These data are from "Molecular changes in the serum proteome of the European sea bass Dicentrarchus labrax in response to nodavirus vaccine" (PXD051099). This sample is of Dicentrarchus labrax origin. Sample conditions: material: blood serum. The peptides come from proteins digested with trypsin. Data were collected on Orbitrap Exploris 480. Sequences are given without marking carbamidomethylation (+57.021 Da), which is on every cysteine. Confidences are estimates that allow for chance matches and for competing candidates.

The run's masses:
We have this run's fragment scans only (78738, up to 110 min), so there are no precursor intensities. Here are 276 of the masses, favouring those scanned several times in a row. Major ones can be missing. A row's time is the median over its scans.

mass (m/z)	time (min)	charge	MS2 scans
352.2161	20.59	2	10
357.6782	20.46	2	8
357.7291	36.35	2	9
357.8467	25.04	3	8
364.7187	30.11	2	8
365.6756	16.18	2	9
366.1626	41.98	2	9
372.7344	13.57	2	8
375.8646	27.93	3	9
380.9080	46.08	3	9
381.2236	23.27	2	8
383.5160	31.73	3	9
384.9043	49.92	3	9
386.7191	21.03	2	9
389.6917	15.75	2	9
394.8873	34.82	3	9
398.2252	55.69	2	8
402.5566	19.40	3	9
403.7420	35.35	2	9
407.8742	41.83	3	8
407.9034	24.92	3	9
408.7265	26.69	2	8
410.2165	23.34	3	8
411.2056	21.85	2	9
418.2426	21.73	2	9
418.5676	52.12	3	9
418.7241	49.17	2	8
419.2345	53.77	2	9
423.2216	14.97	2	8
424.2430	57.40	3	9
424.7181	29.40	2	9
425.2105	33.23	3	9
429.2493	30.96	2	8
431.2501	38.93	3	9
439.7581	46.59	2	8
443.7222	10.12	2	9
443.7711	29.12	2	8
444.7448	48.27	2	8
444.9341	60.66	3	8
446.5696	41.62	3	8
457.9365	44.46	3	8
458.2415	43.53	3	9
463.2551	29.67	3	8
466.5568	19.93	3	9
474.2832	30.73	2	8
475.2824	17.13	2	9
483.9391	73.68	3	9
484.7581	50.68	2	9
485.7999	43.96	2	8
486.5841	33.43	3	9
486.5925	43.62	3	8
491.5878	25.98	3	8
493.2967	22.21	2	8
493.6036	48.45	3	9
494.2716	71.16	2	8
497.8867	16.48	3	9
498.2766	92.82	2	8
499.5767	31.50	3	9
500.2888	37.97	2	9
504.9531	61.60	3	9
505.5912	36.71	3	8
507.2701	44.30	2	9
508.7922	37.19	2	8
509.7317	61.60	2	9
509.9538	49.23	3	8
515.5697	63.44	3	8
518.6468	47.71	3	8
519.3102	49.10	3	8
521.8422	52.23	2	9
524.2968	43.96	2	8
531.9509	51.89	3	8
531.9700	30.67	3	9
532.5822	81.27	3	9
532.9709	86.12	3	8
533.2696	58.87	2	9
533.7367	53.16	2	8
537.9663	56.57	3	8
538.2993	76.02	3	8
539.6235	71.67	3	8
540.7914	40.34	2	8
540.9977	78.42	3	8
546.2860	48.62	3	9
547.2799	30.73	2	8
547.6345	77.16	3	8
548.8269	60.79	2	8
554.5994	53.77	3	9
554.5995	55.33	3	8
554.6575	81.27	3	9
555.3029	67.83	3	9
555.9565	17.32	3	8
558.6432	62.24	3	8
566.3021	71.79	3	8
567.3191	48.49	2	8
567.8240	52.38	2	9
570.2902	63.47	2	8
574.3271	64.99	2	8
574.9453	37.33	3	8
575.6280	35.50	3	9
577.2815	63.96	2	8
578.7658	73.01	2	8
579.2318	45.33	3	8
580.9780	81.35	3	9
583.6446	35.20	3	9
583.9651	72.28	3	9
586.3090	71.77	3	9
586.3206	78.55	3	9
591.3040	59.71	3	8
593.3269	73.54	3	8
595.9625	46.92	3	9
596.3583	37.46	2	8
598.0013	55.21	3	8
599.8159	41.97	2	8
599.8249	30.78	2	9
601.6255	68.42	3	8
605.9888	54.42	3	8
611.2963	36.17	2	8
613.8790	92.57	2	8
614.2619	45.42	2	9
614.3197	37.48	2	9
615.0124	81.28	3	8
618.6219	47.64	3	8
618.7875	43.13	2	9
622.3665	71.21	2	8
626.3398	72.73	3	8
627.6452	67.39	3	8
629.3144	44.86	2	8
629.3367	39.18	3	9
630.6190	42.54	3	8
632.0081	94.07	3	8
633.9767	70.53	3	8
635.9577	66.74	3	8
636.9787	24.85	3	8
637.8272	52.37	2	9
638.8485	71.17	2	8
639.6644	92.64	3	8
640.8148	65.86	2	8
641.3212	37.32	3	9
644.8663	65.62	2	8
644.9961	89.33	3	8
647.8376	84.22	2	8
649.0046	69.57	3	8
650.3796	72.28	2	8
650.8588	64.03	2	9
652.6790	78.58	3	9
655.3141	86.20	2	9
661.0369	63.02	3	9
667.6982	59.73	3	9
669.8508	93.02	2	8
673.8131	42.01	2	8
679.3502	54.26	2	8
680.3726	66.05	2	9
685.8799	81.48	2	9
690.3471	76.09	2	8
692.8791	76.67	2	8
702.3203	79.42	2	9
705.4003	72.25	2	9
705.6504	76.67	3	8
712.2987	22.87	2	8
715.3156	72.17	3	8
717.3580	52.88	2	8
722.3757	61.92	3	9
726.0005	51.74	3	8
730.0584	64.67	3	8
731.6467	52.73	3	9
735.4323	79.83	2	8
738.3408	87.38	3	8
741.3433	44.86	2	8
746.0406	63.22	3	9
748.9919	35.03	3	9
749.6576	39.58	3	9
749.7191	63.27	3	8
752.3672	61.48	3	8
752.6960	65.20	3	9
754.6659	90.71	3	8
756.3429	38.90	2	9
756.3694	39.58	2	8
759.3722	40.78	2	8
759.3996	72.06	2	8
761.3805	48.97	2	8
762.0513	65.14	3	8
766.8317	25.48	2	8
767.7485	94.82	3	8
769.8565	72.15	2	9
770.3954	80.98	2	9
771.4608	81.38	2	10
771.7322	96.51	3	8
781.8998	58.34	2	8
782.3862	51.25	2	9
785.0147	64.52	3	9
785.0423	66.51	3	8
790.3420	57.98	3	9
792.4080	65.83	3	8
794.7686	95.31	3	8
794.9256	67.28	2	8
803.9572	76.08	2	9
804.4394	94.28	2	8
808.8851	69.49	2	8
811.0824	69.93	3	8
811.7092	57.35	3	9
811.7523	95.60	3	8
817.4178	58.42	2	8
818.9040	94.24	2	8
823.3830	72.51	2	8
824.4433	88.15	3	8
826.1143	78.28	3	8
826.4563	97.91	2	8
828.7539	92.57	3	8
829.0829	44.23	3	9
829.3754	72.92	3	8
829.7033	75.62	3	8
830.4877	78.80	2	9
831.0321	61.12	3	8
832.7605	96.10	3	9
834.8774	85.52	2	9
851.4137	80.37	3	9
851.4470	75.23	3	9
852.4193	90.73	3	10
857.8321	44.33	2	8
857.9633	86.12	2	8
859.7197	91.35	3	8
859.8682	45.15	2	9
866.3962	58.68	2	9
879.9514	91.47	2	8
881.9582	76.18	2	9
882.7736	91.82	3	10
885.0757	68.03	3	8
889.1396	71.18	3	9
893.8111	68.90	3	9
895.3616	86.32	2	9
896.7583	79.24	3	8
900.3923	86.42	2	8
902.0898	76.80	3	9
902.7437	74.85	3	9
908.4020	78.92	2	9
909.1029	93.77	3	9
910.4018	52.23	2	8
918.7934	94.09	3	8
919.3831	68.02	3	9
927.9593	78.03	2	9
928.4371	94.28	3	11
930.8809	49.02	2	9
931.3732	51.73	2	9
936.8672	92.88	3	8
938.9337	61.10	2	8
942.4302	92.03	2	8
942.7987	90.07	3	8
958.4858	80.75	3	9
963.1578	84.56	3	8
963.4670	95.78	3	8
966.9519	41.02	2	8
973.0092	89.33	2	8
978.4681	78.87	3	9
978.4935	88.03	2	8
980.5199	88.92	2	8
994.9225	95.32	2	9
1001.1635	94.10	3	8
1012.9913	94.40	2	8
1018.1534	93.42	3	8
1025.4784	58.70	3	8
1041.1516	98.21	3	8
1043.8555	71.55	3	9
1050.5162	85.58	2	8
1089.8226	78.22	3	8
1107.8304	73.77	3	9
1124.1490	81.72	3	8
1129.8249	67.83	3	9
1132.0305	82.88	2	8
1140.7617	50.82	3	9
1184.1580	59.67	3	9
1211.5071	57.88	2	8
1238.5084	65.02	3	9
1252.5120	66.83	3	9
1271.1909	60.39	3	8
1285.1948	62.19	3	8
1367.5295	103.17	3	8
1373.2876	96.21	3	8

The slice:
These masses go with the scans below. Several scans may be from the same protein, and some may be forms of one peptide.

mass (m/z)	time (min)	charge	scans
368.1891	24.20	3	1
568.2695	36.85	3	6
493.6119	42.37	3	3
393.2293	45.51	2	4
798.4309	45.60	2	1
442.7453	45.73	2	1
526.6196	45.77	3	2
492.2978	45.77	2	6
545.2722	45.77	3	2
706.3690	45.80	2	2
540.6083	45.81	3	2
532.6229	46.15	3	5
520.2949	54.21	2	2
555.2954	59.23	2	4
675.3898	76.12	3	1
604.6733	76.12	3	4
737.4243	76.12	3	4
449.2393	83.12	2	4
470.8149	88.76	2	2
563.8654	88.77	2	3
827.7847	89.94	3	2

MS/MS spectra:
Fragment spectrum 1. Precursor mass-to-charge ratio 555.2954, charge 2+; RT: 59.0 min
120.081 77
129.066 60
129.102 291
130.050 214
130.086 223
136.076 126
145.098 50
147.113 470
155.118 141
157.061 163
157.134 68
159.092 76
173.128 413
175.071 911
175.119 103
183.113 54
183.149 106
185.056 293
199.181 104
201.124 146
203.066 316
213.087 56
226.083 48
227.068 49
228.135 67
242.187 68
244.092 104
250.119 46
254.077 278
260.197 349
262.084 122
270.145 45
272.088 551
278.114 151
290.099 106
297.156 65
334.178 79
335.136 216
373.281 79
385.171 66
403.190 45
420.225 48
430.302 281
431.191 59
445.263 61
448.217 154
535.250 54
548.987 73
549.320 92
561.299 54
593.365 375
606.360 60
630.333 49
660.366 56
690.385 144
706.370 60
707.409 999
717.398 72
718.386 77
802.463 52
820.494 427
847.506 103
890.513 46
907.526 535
Explained peaks: 147.113 [y1+ +K]; 260.197 [y2+ +L]; 373.281 [y3+ +I]; 430.302 [y4+ +G]; 593.365 [y5+ +Y]; 707.409 [y6+ +N]; 820.494 [y7+ +L]; 907.526 [y8+ +S]; 203.066 [b2+ +DS]; 290.099 [b3+ +S]; 129.102 [y1-H2O+]; 130.086 [y1-NH3+]; 242.187 [y2-H2O+]; 690.385 [y6-NH3+]; 445.263 [y8-H2O++]; 185.056 [b2-H2O+]; 272.088 [b3-H2O+]; 385.171 [b4-H2O+]; 175.071 [a2+]; 173.128 [int. SL-CO]; 183.113 [int. SL-H2O]; 201.124 [int. SL]; 228.135 [int. LN]; 250.119 [int. NY-CO]; 278.114 [int. NY]; 334.178 [int. YGI]; 335.136 [int. NYG]; 448.217 [int. LNYG]; 136.076 [Y immonium]
Ranked matches: {"DSSLNYGILK": 0.99}
Source protein: Complement component c3-1 (C3, F8R8R0)

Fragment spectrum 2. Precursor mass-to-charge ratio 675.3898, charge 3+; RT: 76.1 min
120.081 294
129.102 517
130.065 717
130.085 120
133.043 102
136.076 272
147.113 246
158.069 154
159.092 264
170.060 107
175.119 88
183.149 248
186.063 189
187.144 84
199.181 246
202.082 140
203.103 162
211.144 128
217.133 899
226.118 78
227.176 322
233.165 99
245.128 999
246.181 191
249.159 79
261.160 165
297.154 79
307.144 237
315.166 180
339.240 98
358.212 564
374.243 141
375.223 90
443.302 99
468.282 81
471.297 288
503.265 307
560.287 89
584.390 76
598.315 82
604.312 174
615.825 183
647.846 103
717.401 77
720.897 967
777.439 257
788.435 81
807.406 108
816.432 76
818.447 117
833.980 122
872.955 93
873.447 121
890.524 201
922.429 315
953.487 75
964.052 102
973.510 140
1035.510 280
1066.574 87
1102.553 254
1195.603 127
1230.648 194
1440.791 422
Explained peaks: 147.113 [y1+ +K]; 246.181 [y2+ +V]; 375.223 [y3+ +E]; 788.435 [y6+ +YHI]; 973.510 [y8+ +GQ]; 1102.553 [y9+ +E]; 1230.648 [y10+ +K]; 615.825 [y10++]; 1440.791 [y12+ +PI]; 720.897 [y12++]; 777.439 [y13++ +I]; 833.980 [y14++ +I]; 890.524 [y15++ +I]; 964.052 [y16++ +F]; 245.128 [b2+ +PF]; 358.212 [b3+ +I]; 471.297 [b4+ +I]; 129.102 [y1-H2O+]; 130.085 [y1-NH3+]; 217.133 [a2+]; 443.302 [a4+]; 183.149 [int. IP-CO]; 199.181 [int. II-CO]; 211.144 [int. IP]; 227.176 [int. II]; 233.165 [int. FI-CO]; 261.160 [int. FI]; 297.154 [int. KEG-H2O]; 315.166 [int. KEG]; 339.240 [int. PIK]; 374.243 [int. FII]; 468.282 [int. PIKE]; 120.081 [F immonium]; 136.076 [Y immonium]
Ranked matches: {"PFIIIPIKEGQYHIEVK": 0.99}
Source protein: Complement component c3-1 (C3, F8R8R0)

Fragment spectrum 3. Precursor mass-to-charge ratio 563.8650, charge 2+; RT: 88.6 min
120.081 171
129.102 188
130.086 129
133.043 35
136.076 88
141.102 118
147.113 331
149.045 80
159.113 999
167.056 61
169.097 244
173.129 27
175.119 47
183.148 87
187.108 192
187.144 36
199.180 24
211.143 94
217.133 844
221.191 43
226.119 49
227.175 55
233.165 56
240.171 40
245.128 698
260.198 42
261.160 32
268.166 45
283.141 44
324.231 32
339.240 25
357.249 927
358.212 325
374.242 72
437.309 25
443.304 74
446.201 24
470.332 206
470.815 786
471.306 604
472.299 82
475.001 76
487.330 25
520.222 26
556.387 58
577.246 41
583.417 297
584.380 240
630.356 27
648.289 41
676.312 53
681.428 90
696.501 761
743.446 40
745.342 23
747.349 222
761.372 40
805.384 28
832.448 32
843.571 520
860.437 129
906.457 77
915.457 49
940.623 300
Explained peaks: 147.113 [y1+ +K]; 260.198 [y2+ +I]; 357.249 [y3+ +P]; 470.332 [y4+ +I]; 583.417 [y5+ +I]; 696.501 [y6+ +I]; 843.571 [y7+ +F]; 940.623 [y8+ +P]; 470.815 [y8++]; 187.108 [b2+ +SV]; 129.102 [y1-H2O+]; 130.086 [y1-NH3+]; 339.240 [y3-H2O+]; 169.097 [b2-H2O+]; 159.113 [a2+]; 183.148 [int. IP-CO]; 199.180 [int. II-CO]; 211.143 [int. IP]; 217.133 [int. PF-CO]; 227.175 [int. II]; 233.165 [int. FI-CO]; 245.128 [int. PF]; 261.160 [int. FI]; 324.231 [int. IIP]; 358.212 [int. PFI]; 374.242 [int. FII]; 437.309 [int. IIIP]; 487.330 [int. FIII]; 584.380 [int. PFIII]; 120.081 [F immonium]
Ranked matches: {"SVPFIIIPIK": 0.99}
Source protein: Complement component c3-1 (C3, F8R8R0)

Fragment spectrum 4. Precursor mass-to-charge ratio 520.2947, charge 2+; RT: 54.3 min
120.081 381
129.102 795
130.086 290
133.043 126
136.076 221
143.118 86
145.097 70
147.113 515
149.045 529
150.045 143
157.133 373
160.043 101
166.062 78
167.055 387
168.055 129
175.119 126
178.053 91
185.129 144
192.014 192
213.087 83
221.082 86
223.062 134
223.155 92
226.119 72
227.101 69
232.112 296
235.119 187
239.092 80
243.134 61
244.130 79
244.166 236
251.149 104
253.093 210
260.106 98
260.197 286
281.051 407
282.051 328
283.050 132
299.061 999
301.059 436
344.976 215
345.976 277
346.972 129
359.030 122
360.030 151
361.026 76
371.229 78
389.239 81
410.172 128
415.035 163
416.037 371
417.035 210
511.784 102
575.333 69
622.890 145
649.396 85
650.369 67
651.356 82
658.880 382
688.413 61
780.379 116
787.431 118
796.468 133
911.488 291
Explained peaks: no assignments
Ranked matches: unidentified

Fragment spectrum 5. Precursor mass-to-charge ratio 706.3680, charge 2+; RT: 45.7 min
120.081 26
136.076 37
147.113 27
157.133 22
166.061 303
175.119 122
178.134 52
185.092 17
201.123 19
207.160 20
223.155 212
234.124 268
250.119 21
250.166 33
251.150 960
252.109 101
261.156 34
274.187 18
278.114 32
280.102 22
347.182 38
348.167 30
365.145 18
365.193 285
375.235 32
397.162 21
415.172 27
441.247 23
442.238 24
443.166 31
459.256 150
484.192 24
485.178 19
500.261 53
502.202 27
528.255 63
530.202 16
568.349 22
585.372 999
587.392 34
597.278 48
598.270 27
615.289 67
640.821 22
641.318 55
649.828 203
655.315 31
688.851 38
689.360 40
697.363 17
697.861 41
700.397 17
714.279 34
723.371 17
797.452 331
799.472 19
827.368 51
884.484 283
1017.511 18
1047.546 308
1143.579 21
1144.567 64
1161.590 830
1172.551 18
Explained peaks: 175.119 [y1+ +R]; 274.187 [y2+ +V]; 375.235 [y3+ +T]; 585.372 [y5+ +PI]; 700.397 [y6+ +D]; 797.452 [y7+ +P]; 884.484 [y8+ +S]; 1047.546 [y9+ +Y]; 1161.590 [y10+ +N]; 649.828 [y11++ +H]; 251.150 [b2+ +LH]; 365.193 [b3+ +N]; 528.255 [b4+ +Y]; 615.289 [b5+ +S]; 827.368 [b7+ +PD]; 568.349 [y5-NH3+]; 1143.579 [y10-H2O+]; 1144.567 [y10-NH3+]; 640.821 [y11-H2O++]; 641.318 [y11-NH3++]; 347.182 [b3-H2O+]; 348.167 [b3-NH3+]; 597.278 [b5-H2O+]; 223.155 [a2+]; 500.261 [a4+]; 697.363 [parent-H2O++]; 697.861 [parent-NH3++]; 185.092 [int. SP]; 201.123 [int. TV]; 250.119 [int. NY-CO]; 252.109 [int. HN]; 278.114 [int. NY]; 365.145 [int. NYS]; 415.172 [int. HNY]; 502.202 [int. HNYS]; 136.076 [Y immonium]
Ranked matches: {"LHNYSPDPITVR": 0.99}
Source protein: Complement component c3-1 (C3, F8R8R0)

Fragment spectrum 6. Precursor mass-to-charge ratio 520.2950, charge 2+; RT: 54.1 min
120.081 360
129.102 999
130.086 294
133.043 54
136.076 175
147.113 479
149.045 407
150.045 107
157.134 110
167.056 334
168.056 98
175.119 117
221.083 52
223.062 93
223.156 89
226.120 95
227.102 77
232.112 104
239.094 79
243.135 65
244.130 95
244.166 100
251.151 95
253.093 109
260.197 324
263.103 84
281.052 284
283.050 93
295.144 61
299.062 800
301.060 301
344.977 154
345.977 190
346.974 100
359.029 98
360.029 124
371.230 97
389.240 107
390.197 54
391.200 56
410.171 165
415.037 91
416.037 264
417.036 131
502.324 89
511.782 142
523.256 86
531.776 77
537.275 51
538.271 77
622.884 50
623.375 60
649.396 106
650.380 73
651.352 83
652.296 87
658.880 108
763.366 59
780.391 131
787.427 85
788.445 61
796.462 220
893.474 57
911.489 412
Explained peaks: no assignments
Ranked matches: none found

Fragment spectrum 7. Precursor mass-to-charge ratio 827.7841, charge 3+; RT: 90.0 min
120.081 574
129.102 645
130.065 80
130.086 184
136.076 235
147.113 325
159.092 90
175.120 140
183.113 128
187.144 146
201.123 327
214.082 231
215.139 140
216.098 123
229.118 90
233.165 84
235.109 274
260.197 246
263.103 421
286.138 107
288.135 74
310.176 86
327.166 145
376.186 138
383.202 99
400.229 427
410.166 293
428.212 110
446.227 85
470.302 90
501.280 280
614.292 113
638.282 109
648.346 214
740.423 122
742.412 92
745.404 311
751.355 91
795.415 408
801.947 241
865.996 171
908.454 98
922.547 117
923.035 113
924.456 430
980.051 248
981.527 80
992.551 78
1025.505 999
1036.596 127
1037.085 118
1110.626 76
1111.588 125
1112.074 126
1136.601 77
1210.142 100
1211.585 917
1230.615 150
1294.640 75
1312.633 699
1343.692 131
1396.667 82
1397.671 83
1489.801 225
Explained peaks: 147.113 [y1+ +K]; 260.197 [y2+ +I]; 1489.801 [y13+]; 745.404 [y13++]; 801.947 [y14++ +L]; 865.996 [y15++ +K]; 922.547 [y16++ +L]; 980.051 [y17++ +D]; 1036.596 [y18++ +I]; 740.423 [y19+++ +F]; 263.103 [b2+ +DF]; 410.166 [b3+ +F]; 638.282 [b5+ +ID]; 992.551 [b8+ +LKL]; 1111.588 [b19++]; 129.102 [y1-H2O+]; 130.086 [y1-NH3+]; 235.109 [a2+]; 376.186 [int. FID]; 428.212 [int. GEQL]; 120.081 [F immonium]; 136.076 [Y immonium]
Ranked matches: {"DFFIDLKLPYSAVRGEQLEIK": 0.90}
Source protein: Complement component c3-1 (C3, F8R8R0)

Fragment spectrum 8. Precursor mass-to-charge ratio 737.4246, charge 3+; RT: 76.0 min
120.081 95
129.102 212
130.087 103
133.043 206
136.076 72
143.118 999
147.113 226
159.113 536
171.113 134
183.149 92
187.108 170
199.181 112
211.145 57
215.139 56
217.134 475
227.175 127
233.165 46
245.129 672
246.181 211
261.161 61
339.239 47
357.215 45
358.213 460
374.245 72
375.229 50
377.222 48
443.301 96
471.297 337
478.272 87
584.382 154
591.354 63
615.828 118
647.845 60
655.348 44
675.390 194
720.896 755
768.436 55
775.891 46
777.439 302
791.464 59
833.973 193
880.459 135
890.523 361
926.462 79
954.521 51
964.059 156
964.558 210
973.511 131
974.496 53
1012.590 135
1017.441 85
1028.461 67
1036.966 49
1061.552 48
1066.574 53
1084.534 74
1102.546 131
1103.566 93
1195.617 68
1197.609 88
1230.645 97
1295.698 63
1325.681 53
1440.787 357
Compared with scan 2, this peptide measures about 186.10 Da heavier. Shared peaks include that scan's y10+, y10++, y12+, y12++, y13++, y14++, y15++ and y16++.
Explained peaks: 147.113 [y1+ +K]; 246.181 [y2+ +V]; 973.511 [y8+]; 1102.546 [y9+ +E]; 1230.645 [y10+ +K]; 615.828 [y10++]; 1440.787 [y12+ +PI]; 720.896 [y12++]; 777.439 [y13++ +I]; 833.973 [y14++ +I]; 890.523 [y15++ +I]; 964.059 [y16++ +F]; 1012.590 [y17++ +P]; 675.390 [y17+++]; 187.108 [b2+ +SV]; 129.102 [y1-H2O+]; 130.087 [y1-NH3+]; 357.215 [y3-H2O+]; 1084.534 [y9-H2O+]; 768.436 [y13-H2O++]; 159.113 [a2+]; 183.149 [int. IP-CO]; 199.181 [int. II-CO]; 211.145 [int. IP]; 217.134 [int. PF-CO]; 227.175 [int. II]; 233.165 [int. FI-CO]; 245.129 [int. PF]; 261.161 [int. FI]; 339.239 [int. PIK]; 358.213 [int. PFI]; 374.245 [int. FII]; 471.297 [int. PFII]; 584.382 [int. PFIII]; 120.081 [F immonium]; 136.076 [Y immonium]; 964.558 [y16++ 13C]
Ranked matches: {"SVPFIIIPIKEGQYHIEVK": 0.99}
Source protein: Complement component c3-1 (C3, F8R8R0)

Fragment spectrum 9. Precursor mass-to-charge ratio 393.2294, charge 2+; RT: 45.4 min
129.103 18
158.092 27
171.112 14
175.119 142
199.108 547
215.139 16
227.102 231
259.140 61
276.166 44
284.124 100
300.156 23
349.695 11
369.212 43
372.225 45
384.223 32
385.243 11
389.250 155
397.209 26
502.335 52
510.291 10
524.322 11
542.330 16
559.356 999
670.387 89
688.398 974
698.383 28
Explained peaks: 175.119 [y1+ +R]; 276.166 [y2+ +T]; 389.250 [y3+ +L]; 502.335 [y4+ +I]; 559.356 [y5+ +G]; 688.398 [y6+ +E]; 227.102 [b2+ +PE]; 284.124 [b3+ +G]; 397.209 [b4+ +I]; 510.291 [b5+ +L]; 158.092 [y1-NH3+]; 259.140 [y2-NH3+]; 372.225 [y3-NH3+]; 542.330 [y5-NH3+]; 670.387 [y6-H2O+]; 199.108 [a2+]; 369.212 [a4+]; 384.223 [parent-H2O++]; 171.112 [int. GI]; 215.139 [int. LT]; 300.156 [int. EGI]; 385.243 [int. GILT]
Ranked matches: {"PEGILTR": 0.99}
Source protein: Complement component c3-1 (C3, F8R8R0)

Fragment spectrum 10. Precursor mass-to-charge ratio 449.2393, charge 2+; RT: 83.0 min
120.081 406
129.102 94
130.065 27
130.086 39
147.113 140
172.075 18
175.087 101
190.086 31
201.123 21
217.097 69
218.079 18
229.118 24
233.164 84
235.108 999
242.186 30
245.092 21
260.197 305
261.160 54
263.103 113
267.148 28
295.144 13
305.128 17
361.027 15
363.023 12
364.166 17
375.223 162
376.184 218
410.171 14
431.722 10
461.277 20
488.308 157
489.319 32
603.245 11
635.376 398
Against scan 7, this peptide measures about 1583.87 Da lighter. Shared peaks include scan 7's b2+, b3+, y1+ and y2+.
Explained peaks: 147.113 [y1+ +K]; 260.197 [y2+ +L]; 375.223 [y3+ +D]; 488.308 [y4+ +I]; 635.376 [y5+ +F]; 263.103 [b2+ +DF]; 410.171 [b3+ +F]; 129.102 [y1-H2O+]; 130.086 [y1-NH3+]; 242.186 [y2-H2O+]; 245.092 [b2-H2O+]; 235.108 [a2+]; 201.123 [int. ID-CO]; 229.118 [int. ID]; 233.164 [int. FI-CO]; 261.160 [int. FI]; 267.148 [int. FF-CO]; 295.144 [int. FF]; 376.184 [int. FID]; 120.081 [F immonium]
Ranked matches: {"DFFIDLK": 0.99}
Source protein: Complement component c3-1 (C3, F8R8R0)

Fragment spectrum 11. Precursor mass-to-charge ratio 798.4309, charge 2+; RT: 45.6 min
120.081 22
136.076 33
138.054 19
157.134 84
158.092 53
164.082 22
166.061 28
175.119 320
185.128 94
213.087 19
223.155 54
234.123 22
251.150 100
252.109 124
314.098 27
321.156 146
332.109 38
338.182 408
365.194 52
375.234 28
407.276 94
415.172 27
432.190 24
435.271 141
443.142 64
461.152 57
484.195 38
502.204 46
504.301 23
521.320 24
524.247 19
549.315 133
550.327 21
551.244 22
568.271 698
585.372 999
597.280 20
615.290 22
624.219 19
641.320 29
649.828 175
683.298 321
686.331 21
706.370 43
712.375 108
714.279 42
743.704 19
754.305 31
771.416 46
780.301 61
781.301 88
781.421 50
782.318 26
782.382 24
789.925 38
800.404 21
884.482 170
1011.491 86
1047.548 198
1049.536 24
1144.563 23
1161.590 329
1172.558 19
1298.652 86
Relative to scan 5, this peptide measures about 184.13 Da heavier. The peaks in common include scan 5's y1+, y3+, y5+, y8+, y9+, y10+ and y11++. Shifted by that mass: that scan's b2+ to 435.271 (b4+ here), b3+ to 549.315 (b5+ here), b4+ to 712.375 (b6+ here), b7+ to 1011.491 (b9+ here).
Explained peaks: 175.119 [y1+ +R]; 375.234 [y3+ +TV]; 585.372 [y5+ +PI]; 884.482 [y8+ +SPD]; 1047.548 [y9+ +Y]; 1161.590 [y10+ +N]; 1298.652 [y11+ +H]; 649.828 [y11++]; 706.370 [y12++ +L]; 185.128 [b2+ +AI]; 435.271 [b4+ +LH]; 549.315 [b5+ +N]; 712.375 [b6+ +Y]; 1011.491 [b9+ +SPD]; 158.092 [y1-NH3+]; 1144.563 [y10-NH3+]; 641.320 [y11-NH3++]; 782.382 [b7-NH3+]; 157.134 [a2+]; 407.276 [a4+]; 521.320 [a5+]; 213.087 [int. PD]; 223.155 [int. LH-CO]; 251.150 [int. LH]; 252.109 [int. HN]; 365.194 [int. LHN]; 415.172 [int. HNY]; 502.204 [int. HNYS]; 136.076 [Y immonium]
Ranked matches: {"AILHNYSPDPITVR": 0.99}
Source protein: Complement component c3-1 (C3, F8R8R0)

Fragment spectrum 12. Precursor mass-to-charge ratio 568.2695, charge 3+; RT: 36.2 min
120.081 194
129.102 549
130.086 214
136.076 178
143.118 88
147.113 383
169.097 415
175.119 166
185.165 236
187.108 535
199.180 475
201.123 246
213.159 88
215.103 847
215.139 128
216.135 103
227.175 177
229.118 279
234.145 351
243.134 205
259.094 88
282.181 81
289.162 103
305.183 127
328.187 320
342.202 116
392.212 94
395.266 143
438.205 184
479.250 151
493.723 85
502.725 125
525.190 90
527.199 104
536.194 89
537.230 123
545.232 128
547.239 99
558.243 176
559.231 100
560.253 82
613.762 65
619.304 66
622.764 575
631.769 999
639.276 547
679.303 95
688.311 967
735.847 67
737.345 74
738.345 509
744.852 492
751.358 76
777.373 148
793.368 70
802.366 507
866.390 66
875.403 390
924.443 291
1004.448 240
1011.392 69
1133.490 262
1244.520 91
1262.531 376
Explained peaks: 147.113 [y1+ +K]; 234.145 [y2+ +S]; 305.183 [y3+ +A]; 392.212 [y4+ +S]; 479.250 [y5+ +S]; 639.276 [y6+ +C]; 738.345 [y7+ +V]; 875.403 [y8+ +H]; 438.205 [y8++]; 1004.448 [y9+ +E]; 502.725 [y9++]; 1133.490 [y10+ +E]; 1262.531 [y11+ +E]; 631.769 [y11++]; 688.311 [y12++ +I]; 744.852 [y13++ +L]; 802.366 [y14++ +D]; 215.103 [b2+ +VD]; 328.187 [b3+ +L]; 129.102 [y1-H2O+]; 130.086 [y1-NH3+]; 216.135 [y2-H2O+]; 493.723 [y9-H2O++]; 558.243 [y10-H2O++]; 1244.520 [y11-H2O+]; 622.764 [y11-H2O++]; 679.303 [y12-H2O++]; 735.847 [y13-H2O++]; 793.368 [y14-H2O++]; 187.108 [a2+]; 199.180 [int. LI-CO]; 201.123 [int. DL-CO]; 215.139 [int. IE-CO]; 227.175 [int. LI]; 229.118 [int. DL]; 243.134 [int. IE]; 259.094 [int. EE]; 342.202 [int. DLI]
Ranked matches: {"VDLIEEEHVCSSASK": 0.99}
Source protein: Complement component c3-1 (C3, F8R8R0)

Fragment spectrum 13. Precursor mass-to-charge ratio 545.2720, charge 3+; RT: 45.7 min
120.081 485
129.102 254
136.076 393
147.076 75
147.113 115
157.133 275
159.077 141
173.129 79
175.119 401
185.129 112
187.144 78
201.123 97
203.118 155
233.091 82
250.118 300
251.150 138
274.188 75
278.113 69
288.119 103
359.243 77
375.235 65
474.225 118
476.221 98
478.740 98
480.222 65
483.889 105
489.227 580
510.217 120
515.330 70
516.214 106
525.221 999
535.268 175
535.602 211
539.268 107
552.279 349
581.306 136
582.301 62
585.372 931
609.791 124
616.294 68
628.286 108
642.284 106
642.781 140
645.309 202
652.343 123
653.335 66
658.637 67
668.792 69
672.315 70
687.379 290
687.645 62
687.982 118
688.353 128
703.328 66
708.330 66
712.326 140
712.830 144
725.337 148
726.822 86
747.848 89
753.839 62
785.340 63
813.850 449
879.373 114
Explained peaks: 175.119 [y1+ +R]; 274.188 [y2+ +V]; 375.235 [y3+ +T]; 585.372 [y5+ +PI]; 725.337 [y12++]; 185.129 [b2+ +AI]; 525.221 [b9++]; 516.214 [b9-H2O++]; 157.133 [a2+]; 539.268 [parent-H2O+++]; 136.076 [Y immonium]
Ranked matches: {"AILHNYSPDPITVR with a calcium ion in place of two protons (+37.947 Da) (unlocalised)": 0.40}
Source protein: Complement component c3-1 (C3, F8R8R0), if the peptide is right

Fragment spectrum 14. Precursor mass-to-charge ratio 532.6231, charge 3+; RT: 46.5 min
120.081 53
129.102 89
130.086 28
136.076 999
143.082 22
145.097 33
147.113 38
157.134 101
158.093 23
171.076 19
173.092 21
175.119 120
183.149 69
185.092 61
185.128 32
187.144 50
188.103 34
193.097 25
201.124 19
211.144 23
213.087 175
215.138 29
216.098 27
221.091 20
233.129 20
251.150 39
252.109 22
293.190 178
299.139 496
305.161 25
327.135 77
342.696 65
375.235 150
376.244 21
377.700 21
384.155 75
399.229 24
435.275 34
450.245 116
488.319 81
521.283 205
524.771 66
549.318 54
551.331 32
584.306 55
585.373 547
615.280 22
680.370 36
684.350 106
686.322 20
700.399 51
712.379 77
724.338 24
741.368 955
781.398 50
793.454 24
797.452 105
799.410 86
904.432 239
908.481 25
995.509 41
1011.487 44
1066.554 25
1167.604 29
Same neutral mass as scan 11, in a different charge state. Shared peaks include that scan's b2+, b4+, b5+, b6+, b9+, y1+, y3+ and y5+.
Explained peaks: 175.119 [y1+ +R]; 375.235 [y3+ +TV]; 488.319 [y4+ +I]; 585.373 [y5+ +P]; 293.190 [y5++]; 700.399 [y6+ +D]; 797.452 [y7+ +P]; 399.229 [y7++]; 185.128 [b2+ +AI]; 435.275 [b4+ +LH]; 549.318 [b5+ +N]; 712.379 [b6+ +Y]; 799.410 [b7+ +S]; 1011.487 [b9+ +PD]; 158.093 [y1-NH3+]; 781.398 [b7-H2O+]; 157.134 [a2+]; 183.149 [int. PI-CO]; 185.092 [int. SP]; 187.144 [int. IT-CO]; 201.124 [int. TV]; 211.144 [int. PI]; 213.087 [int. PD]; 215.138 [int. IT]; 251.150 [int. LH]; 252.109 [int. HN]; 136.076 [Y immonium]
Ranked matches: {"AILHNYSPDPITVR": 0.99}
Source protein: Complement component c3-1 (C3, F8R8R0)

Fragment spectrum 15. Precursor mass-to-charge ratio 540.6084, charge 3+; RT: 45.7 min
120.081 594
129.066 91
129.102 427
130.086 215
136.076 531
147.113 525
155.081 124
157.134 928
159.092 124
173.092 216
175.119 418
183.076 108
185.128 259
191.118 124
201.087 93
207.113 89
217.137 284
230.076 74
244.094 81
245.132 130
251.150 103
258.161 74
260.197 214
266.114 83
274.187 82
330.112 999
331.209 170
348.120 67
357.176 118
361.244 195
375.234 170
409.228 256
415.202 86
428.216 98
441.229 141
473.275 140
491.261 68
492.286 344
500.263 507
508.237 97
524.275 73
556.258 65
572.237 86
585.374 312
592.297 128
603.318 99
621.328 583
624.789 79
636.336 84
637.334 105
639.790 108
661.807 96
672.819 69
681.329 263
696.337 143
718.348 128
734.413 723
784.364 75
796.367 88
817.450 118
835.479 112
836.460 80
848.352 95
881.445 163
Explained peaks: 175.119 [y1+ +R]; 274.187 [y2+ +V]; 375.234 [y3+ +T]; 585.374 [y5+ +PI]; 661.807 [y11++]; 718.348 [y12++ +L]; 185.128 [b2+ +AI]; 157.134 [a2+]; 136.076 [Y immonium]
Ranked matches: {"AILHNYSPDPITVR and an aluminium ion in place of three protons (+23.958 Da), position not fixed by the fragments": 0.40}
Source protein: Complement component c3-1 (C3, F8R8R0), if the peptide is right

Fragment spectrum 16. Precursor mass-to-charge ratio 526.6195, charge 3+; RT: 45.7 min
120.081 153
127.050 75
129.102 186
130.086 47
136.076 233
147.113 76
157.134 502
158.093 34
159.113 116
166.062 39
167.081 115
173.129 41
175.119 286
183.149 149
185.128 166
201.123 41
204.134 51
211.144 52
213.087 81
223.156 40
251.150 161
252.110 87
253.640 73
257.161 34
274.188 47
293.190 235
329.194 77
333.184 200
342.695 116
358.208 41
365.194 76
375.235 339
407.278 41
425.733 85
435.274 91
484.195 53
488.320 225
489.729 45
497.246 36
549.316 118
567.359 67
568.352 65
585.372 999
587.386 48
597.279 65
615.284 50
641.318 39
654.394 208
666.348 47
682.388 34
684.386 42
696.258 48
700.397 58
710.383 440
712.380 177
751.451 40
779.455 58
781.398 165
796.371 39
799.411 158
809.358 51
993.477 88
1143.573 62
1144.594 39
Explained peaks: no assignments
Ranked matches: none found

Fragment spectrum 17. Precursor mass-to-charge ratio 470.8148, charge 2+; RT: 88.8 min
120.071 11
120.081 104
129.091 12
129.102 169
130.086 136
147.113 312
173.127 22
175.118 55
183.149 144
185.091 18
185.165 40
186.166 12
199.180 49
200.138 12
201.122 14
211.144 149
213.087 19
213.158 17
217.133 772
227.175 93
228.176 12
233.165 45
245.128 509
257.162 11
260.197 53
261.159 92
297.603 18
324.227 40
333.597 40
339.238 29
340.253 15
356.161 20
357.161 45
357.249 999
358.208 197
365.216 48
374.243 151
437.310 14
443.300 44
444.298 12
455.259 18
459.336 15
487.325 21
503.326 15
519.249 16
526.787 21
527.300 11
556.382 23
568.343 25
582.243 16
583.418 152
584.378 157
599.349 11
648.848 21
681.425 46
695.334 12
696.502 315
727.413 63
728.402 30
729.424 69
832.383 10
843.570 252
Relative to scan 3, the neutral mass is about 186.10 Da lighter. Shared peaks include scan 3's y1+, y2+, y3+, y5+, y6+ and y7+.
Explained peaks: 147.113 [y1+ +K]; 260.197 [y2+ +I]; 357.249 [y3+ +P]; 583.418 [y5+ +II]; 696.502 [y6+ +I]; 843.570 [y7+ +F]; 245.128 [b2+ +PF]; 358.208 [b3+ +I]; 584.378 [b5+ +II]; 129.102 [y1-H2O+]; 130.086 [y1-NH3+]; 339.238 [y3-H2O+]; 217.133 [a2+]; 556.382 [a5+]; 183.149 [int. IP-CO]; 199.180 [int. II-CO]; 211.144 [int. IP]; 227.175 [int. II]; 233.165 [int. FI-CO]; 261.159 [int. FI]; 324.227 [int. IIP]; 374.243 [int. FII]; 437.310 [int. IIIP]; 487.325 [int. FIII]; 120.081 [F immonium]
Ranked matches: {"PFIIIPIK": 0.99}
Source protein: Complement component c3-1 (C3, F8R8R0)

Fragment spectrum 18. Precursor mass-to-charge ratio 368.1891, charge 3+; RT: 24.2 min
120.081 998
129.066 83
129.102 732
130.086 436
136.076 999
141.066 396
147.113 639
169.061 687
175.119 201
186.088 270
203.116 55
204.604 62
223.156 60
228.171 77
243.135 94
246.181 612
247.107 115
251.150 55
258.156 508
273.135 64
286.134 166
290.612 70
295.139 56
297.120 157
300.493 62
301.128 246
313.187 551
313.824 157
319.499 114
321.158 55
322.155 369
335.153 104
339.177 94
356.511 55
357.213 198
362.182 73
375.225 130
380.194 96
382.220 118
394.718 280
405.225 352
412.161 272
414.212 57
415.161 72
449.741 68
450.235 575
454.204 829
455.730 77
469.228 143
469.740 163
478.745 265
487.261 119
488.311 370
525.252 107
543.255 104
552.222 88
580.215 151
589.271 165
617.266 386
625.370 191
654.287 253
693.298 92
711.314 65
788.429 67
Against scan 2, this peptide measures about 921.60 Da lighter. Recurring here: that scan's y1+, y2+, y3+ and y6+.
Explained peaks: 147.113 [y1+ +K]; 246.181 [y2+ +V]; 375.225 [y3+ +E]; 488.311 [y4+ +I]; 625.370 [y5+ +H]; 313.187 [y5++]; 788.429 [y6+ +Y]; 394.718 [y6++]; 487.261 [y8++ +GQ]; 129.102 [y1-H2O+]; 130.086 [y1-NH3+]; 228.171 [y2-H2O+]; 357.213 [y3-H2O+]; 449.741 [y7-H2O++]; 450.235 [y7-NH3++]; 478.745 [y8-NH3++]; 169.061 [b2-H2O+]; 297.120 [b3-H2O+]; 711.314 [b6-NH3+]; 362.182 [parent-H2O+++]; 186.088 [int. GQ]; 223.156 [int. HI-CO]; 243.135 [int. IE]; 251.150 [int. HI]; 273.135 [int. YH-CO]; 301.128 [int. YH]; 380.194 [int. HIE]; 414.212 [int. YHI]; 543.255 [int. YHIE]; 136.076 [Y immonium]
Ranked matches: {"EGQYHIEVK": 0.99}
Source protein: Complement component c3-1 (C3, F8R8R0)

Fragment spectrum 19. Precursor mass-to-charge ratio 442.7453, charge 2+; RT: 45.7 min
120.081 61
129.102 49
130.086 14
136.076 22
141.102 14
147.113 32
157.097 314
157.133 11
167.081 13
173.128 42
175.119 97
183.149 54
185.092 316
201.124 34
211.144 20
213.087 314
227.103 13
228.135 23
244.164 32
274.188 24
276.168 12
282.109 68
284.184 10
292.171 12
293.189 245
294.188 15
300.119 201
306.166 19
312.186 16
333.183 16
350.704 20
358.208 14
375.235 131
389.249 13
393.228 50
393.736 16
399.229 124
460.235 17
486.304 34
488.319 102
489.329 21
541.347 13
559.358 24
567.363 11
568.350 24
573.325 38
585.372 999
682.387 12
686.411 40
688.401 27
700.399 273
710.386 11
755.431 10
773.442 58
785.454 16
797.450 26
Relative to scan 5, the neutral mass is about 527.25 Da lighter. Recurring here: that scan's y1+, y2+, y3+, y5+, y6+ and y7+. Shifted by that mass: that scan's b7+ to 300.119 (b3+ here).
Explained peaks: 175.119 [y1+ +R]; 274.188 [y2+ +V]; 375.235 [y3+ +T]; 488.319 [y4+ +I]; 585.372 [y5+ +P]; 293.189 [y5++]; 700.399 [y6+ +D]; 350.704 [y6++]; 797.450 [y7+ +P]; 399.229 [y7++]; 185.092 [b2+ +SP]; 300.119 [b3+ +D]; 358.208 [y3-NH3+]; 567.363 [y5-H2O+]; 568.350 [y5-NH3+]; 284.184 [y5-H2O++]; 682.387 [y6-H2O+]; 167.081 [b2-H2O+]; 282.109 [b3-H2O+]; 157.097 [a2+]; 173.128 [int. TV-CO]; 183.149 [int. PI-CO]; 201.124 [int. TV]; 211.144 [int. PI]; 213.087 [int. PD]
Ranked matches: {"SPDPITVR": 0.99}
Source protein: Complement component c3-1 (C3, F8R8R0)

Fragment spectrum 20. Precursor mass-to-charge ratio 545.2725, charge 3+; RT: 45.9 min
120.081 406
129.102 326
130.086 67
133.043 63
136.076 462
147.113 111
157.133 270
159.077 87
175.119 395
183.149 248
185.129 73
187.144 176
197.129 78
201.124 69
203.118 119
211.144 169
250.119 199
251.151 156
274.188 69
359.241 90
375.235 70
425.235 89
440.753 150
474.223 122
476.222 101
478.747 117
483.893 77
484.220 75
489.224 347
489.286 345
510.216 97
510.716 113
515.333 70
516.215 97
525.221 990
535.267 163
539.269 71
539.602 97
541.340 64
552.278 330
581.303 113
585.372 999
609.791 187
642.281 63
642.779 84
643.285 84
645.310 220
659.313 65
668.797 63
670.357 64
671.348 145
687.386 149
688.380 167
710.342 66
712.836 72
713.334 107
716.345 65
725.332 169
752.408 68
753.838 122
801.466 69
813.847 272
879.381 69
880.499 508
Explained peaks: 175.119 [y1+ +R]; 274.188 [y2+ +V]; 375.235 [y3+ +T]; 585.372 [y5+ +PI]; 668.797 [y11++]; 185.129 [b2+ +AI]; 525.221 [b9++]; 716.345 [y12-H2O++]; 516.215 [b9-H2O++]; 157.133 [a2+]; 539.269 [parent-H2O+++]; 539.602 [parent-NH3+++]; 136.076 [Y immonium]
Ranked matches: {"AILHNYSPDPITVR and a calcium ion in place of two protons (+37.947 Da), position not fixed by the fragments": 0.40}
Source protein: Complement component c3-1 (C3, F8R8R0), if the peptide is right

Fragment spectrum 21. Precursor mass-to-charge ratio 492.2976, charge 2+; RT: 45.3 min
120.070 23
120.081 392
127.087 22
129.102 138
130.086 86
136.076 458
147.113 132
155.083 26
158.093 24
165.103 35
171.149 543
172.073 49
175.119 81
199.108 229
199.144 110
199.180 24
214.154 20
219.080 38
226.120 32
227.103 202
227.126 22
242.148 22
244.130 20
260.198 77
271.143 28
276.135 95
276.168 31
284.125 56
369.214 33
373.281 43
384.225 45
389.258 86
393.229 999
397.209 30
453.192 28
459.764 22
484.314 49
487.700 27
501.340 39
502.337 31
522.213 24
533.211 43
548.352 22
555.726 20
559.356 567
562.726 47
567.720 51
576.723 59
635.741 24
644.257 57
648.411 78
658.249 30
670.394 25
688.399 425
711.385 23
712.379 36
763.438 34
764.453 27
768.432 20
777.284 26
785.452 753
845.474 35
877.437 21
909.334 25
Against scan 9, the neutral mass is about 198.14 Da heavier. Shared peaks include that scan's y1+, y2+, y4+, y5+ and y6+.
Explained peaks: 175.119 [y1+ +R]; 276.168 [y2+ +T]; 502.337 [y4+ +IL]; 559.356 [y5+ +G]; 688.399 [y6+ +E]; 785.452 [y7+ +P]; 393.229 [y7++]; 199.144 [b2+ +VV]; 158.093 [y1-NH3+]; 670.394 [y6-H2O+]; 768.432 [y7-NH3+]; 384.225 [y7-H2O++]; 171.149 [a2+]; 199.108 [int. PE-CO]; 227.103 [int. PE]; 284.125 [int. PEG]; 397.209 [int. PEGI]
Ranked matches: {"VVPEGILTR": 0.99}
Source protein: Complement component c3-1 (C3, F8R8R0)

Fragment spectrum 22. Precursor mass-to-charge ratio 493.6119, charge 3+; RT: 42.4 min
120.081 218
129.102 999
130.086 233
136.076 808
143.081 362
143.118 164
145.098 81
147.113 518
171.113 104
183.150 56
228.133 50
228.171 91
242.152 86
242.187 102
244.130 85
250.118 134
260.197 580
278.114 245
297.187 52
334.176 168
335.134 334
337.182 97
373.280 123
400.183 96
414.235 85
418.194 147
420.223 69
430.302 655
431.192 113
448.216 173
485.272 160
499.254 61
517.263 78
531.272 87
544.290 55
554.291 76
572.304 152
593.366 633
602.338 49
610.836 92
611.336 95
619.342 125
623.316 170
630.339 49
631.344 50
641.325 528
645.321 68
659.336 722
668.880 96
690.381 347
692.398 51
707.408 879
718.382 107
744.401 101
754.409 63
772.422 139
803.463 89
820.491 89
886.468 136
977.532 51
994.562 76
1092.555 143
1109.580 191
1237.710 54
Compared with scan 1, the neutral mass is about 369.24 Da heavier. Shared peaks include that scan's y1+, y2+, y3+, y4+, y5+, y6+ and y7+. Moved by the same mass: scan 1's b2+ to 572.304 (b6+ here), b3+ to 659.336 (b7+ here).
Explained peaks: 147.113 [y1+ +K]; 260.197 [y2+ +L]; 373.280 [y3+ +I]; 430.302 [y4+ +G]; 593.366 [y5+ +Y]; 297.187 [y5++]; 707.408 [y6+ +N]; 820.491 [y7+ +L]; 994.562 [y9+ +SS]; 1109.580 [y10+ +D]; 619.342 [y11++ +K]; 668.880 [y12++ +V]; 143.081 [b2+ +AA]; 242.152 [b3+ +V]; 485.272 [b5+ +KD]; 572.304 [b6+ +S]; 659.336 [b7+ +S]; 772.422 [b8+ +L]; 886.468 [b9+ +N]; 129.102 [y1-H2O+]; 130.086 [y1-NH3+]; 242.187 [y2-H2O+]; 690.381 [y6-NH3+]; 803.463 [y7-NH3+]; 977.532 [y9-NH3+]; 1092.555 [y10-NH3+]; 610.836 [y11-NH3++]; 554.291 [b6-H2O+]; 641.325 [b7-H2O+]; 754.409 [b8-H2O+]; 631.344 [a7+]; 143.118 [int. AV-CO]; 171.113 [int. AV]; 228.133 [int. LN]; 228.171 [int. VK]; 244.130 [int. KD]; 250.118 [int. NY-CO]; 278.114 [int. NY]; 334.176 [int. YGI]; 335.134 [int. NYG]; 414.235 [int. AVKD]; 418.194 [int. KDSS]; 448.216 [int. LNYG]; 136.076 [Y immonium]; 611.336 [y11-NH3++ 13C]
Ranked matches: {"AAVKDSSLNYGILK": 0.99}
Source protein: Complement component c3-1 (C3, F8R8R0)

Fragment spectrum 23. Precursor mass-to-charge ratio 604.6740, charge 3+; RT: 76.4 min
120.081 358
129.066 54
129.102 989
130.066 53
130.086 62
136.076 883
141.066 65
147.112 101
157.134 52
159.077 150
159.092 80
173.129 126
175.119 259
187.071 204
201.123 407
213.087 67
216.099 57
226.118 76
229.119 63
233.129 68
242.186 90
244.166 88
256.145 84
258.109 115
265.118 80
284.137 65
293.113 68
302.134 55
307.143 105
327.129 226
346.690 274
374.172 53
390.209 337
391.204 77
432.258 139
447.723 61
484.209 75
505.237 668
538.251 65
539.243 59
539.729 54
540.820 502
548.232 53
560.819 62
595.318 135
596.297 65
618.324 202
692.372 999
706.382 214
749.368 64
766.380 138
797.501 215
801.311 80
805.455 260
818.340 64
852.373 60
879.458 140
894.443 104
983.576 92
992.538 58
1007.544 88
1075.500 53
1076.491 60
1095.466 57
Explained peaks: 175.119 [y1+ +R]; 432.258 [y4+ +SAV]; 595.318 [y5+ +Y]; 692.372 [y6+ +P]; 346.690 [y6++]; 805.455 [y7+ +L]; 766.380 [b6+]; 879.458 [b7+ +L]; 1007.544 [b8+ +K]; 560.819 [b9++ +L]; 226.118 [b2-H2O+]; 374.172 [b3-NH3+]; 120.081 [F immonium]; 136.076 [Y immonium]
Ranked matches: {"KDFFIDLKLPYSAVR": 0.99}
Source protein: Complement component c3-1 (C3, F8R8R0)

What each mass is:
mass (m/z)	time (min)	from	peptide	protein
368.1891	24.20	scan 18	EGQYHIEVK	Complement component c3-1 (F8R8R0)
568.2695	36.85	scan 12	VDLIEEEHVCSSASK	Complement component c3-1 (F8R8R0)
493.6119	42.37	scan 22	AAVKDSSLNYGILK	Complement component c3-1 (F8R8R0)
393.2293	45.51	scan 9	PEGILTR	Complement component c3-1 (F8R8R0)
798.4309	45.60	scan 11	AILHNYSPDPITVR	Complement component c3-1 (F8R8R0)
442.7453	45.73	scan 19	SPDPITVR	Complement component c3-1 (F8R8R0)
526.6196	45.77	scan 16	unknown	-
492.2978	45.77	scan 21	VVPEGILTR	Complement component c3-1 (F8R8R0)
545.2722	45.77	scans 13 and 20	AILHNYSPDPITVR + a calcium ion in place of two protons (+37.947 Da) (site open) (only a guess)	Complement component c3-1 (F8R8R0), if the peptide is right
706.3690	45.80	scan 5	LHNYSPDPITVR	Complement component c3-1 (F8R8R0)
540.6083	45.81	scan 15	AILHNYSPDPITVR with an aluminium ion in place of three protons (+23.958 Da) (unlocalised) (only a guess)	Complement component c3-1 (F8R8R0), if the peptide is right
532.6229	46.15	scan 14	AILHNYSPDPITVR	Complement component c3-1 (F8R8R0)
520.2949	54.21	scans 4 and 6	unknown	-
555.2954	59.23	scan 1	DSSLNYGILK	Complement component c3-1 (F8R8R0)
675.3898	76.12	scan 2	PFIIIPIKEGQYHIEVK	Complement component c3-1 (F8R8R0)
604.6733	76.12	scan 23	KDFFIDLKLPYSAVR	Complement component c3-1 (F8R8R0)
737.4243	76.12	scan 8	SVPFIIIPIKEGQYHIEVK	Complement component c3-1 (F8R8R0)
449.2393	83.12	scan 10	DFFIDLK	Complement component c3-1 (F8R8R0)
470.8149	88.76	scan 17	PFIIIPIK	Complement component c3-1 (F8R8R0)
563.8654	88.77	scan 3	SVPFIIIPIK	Complement component c3-1 (F8R8R0)
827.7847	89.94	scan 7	DFFIDLKLPYSAVRGEQLEIK	Complement component c3-1 (F8R8R0)

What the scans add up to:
- Scans 1, 2, 3, 5, 7, 8, 9, 10, 11, 12, 14, 17, 18, 19, 21, 22 and 23: 16 peptides of Complement component c3-1 (C3, F8R8R0). These scans cover residues 818-868, 885-917 and 921-929 of its 1653 residues. Scans 13, 15 and 20 may belong here too.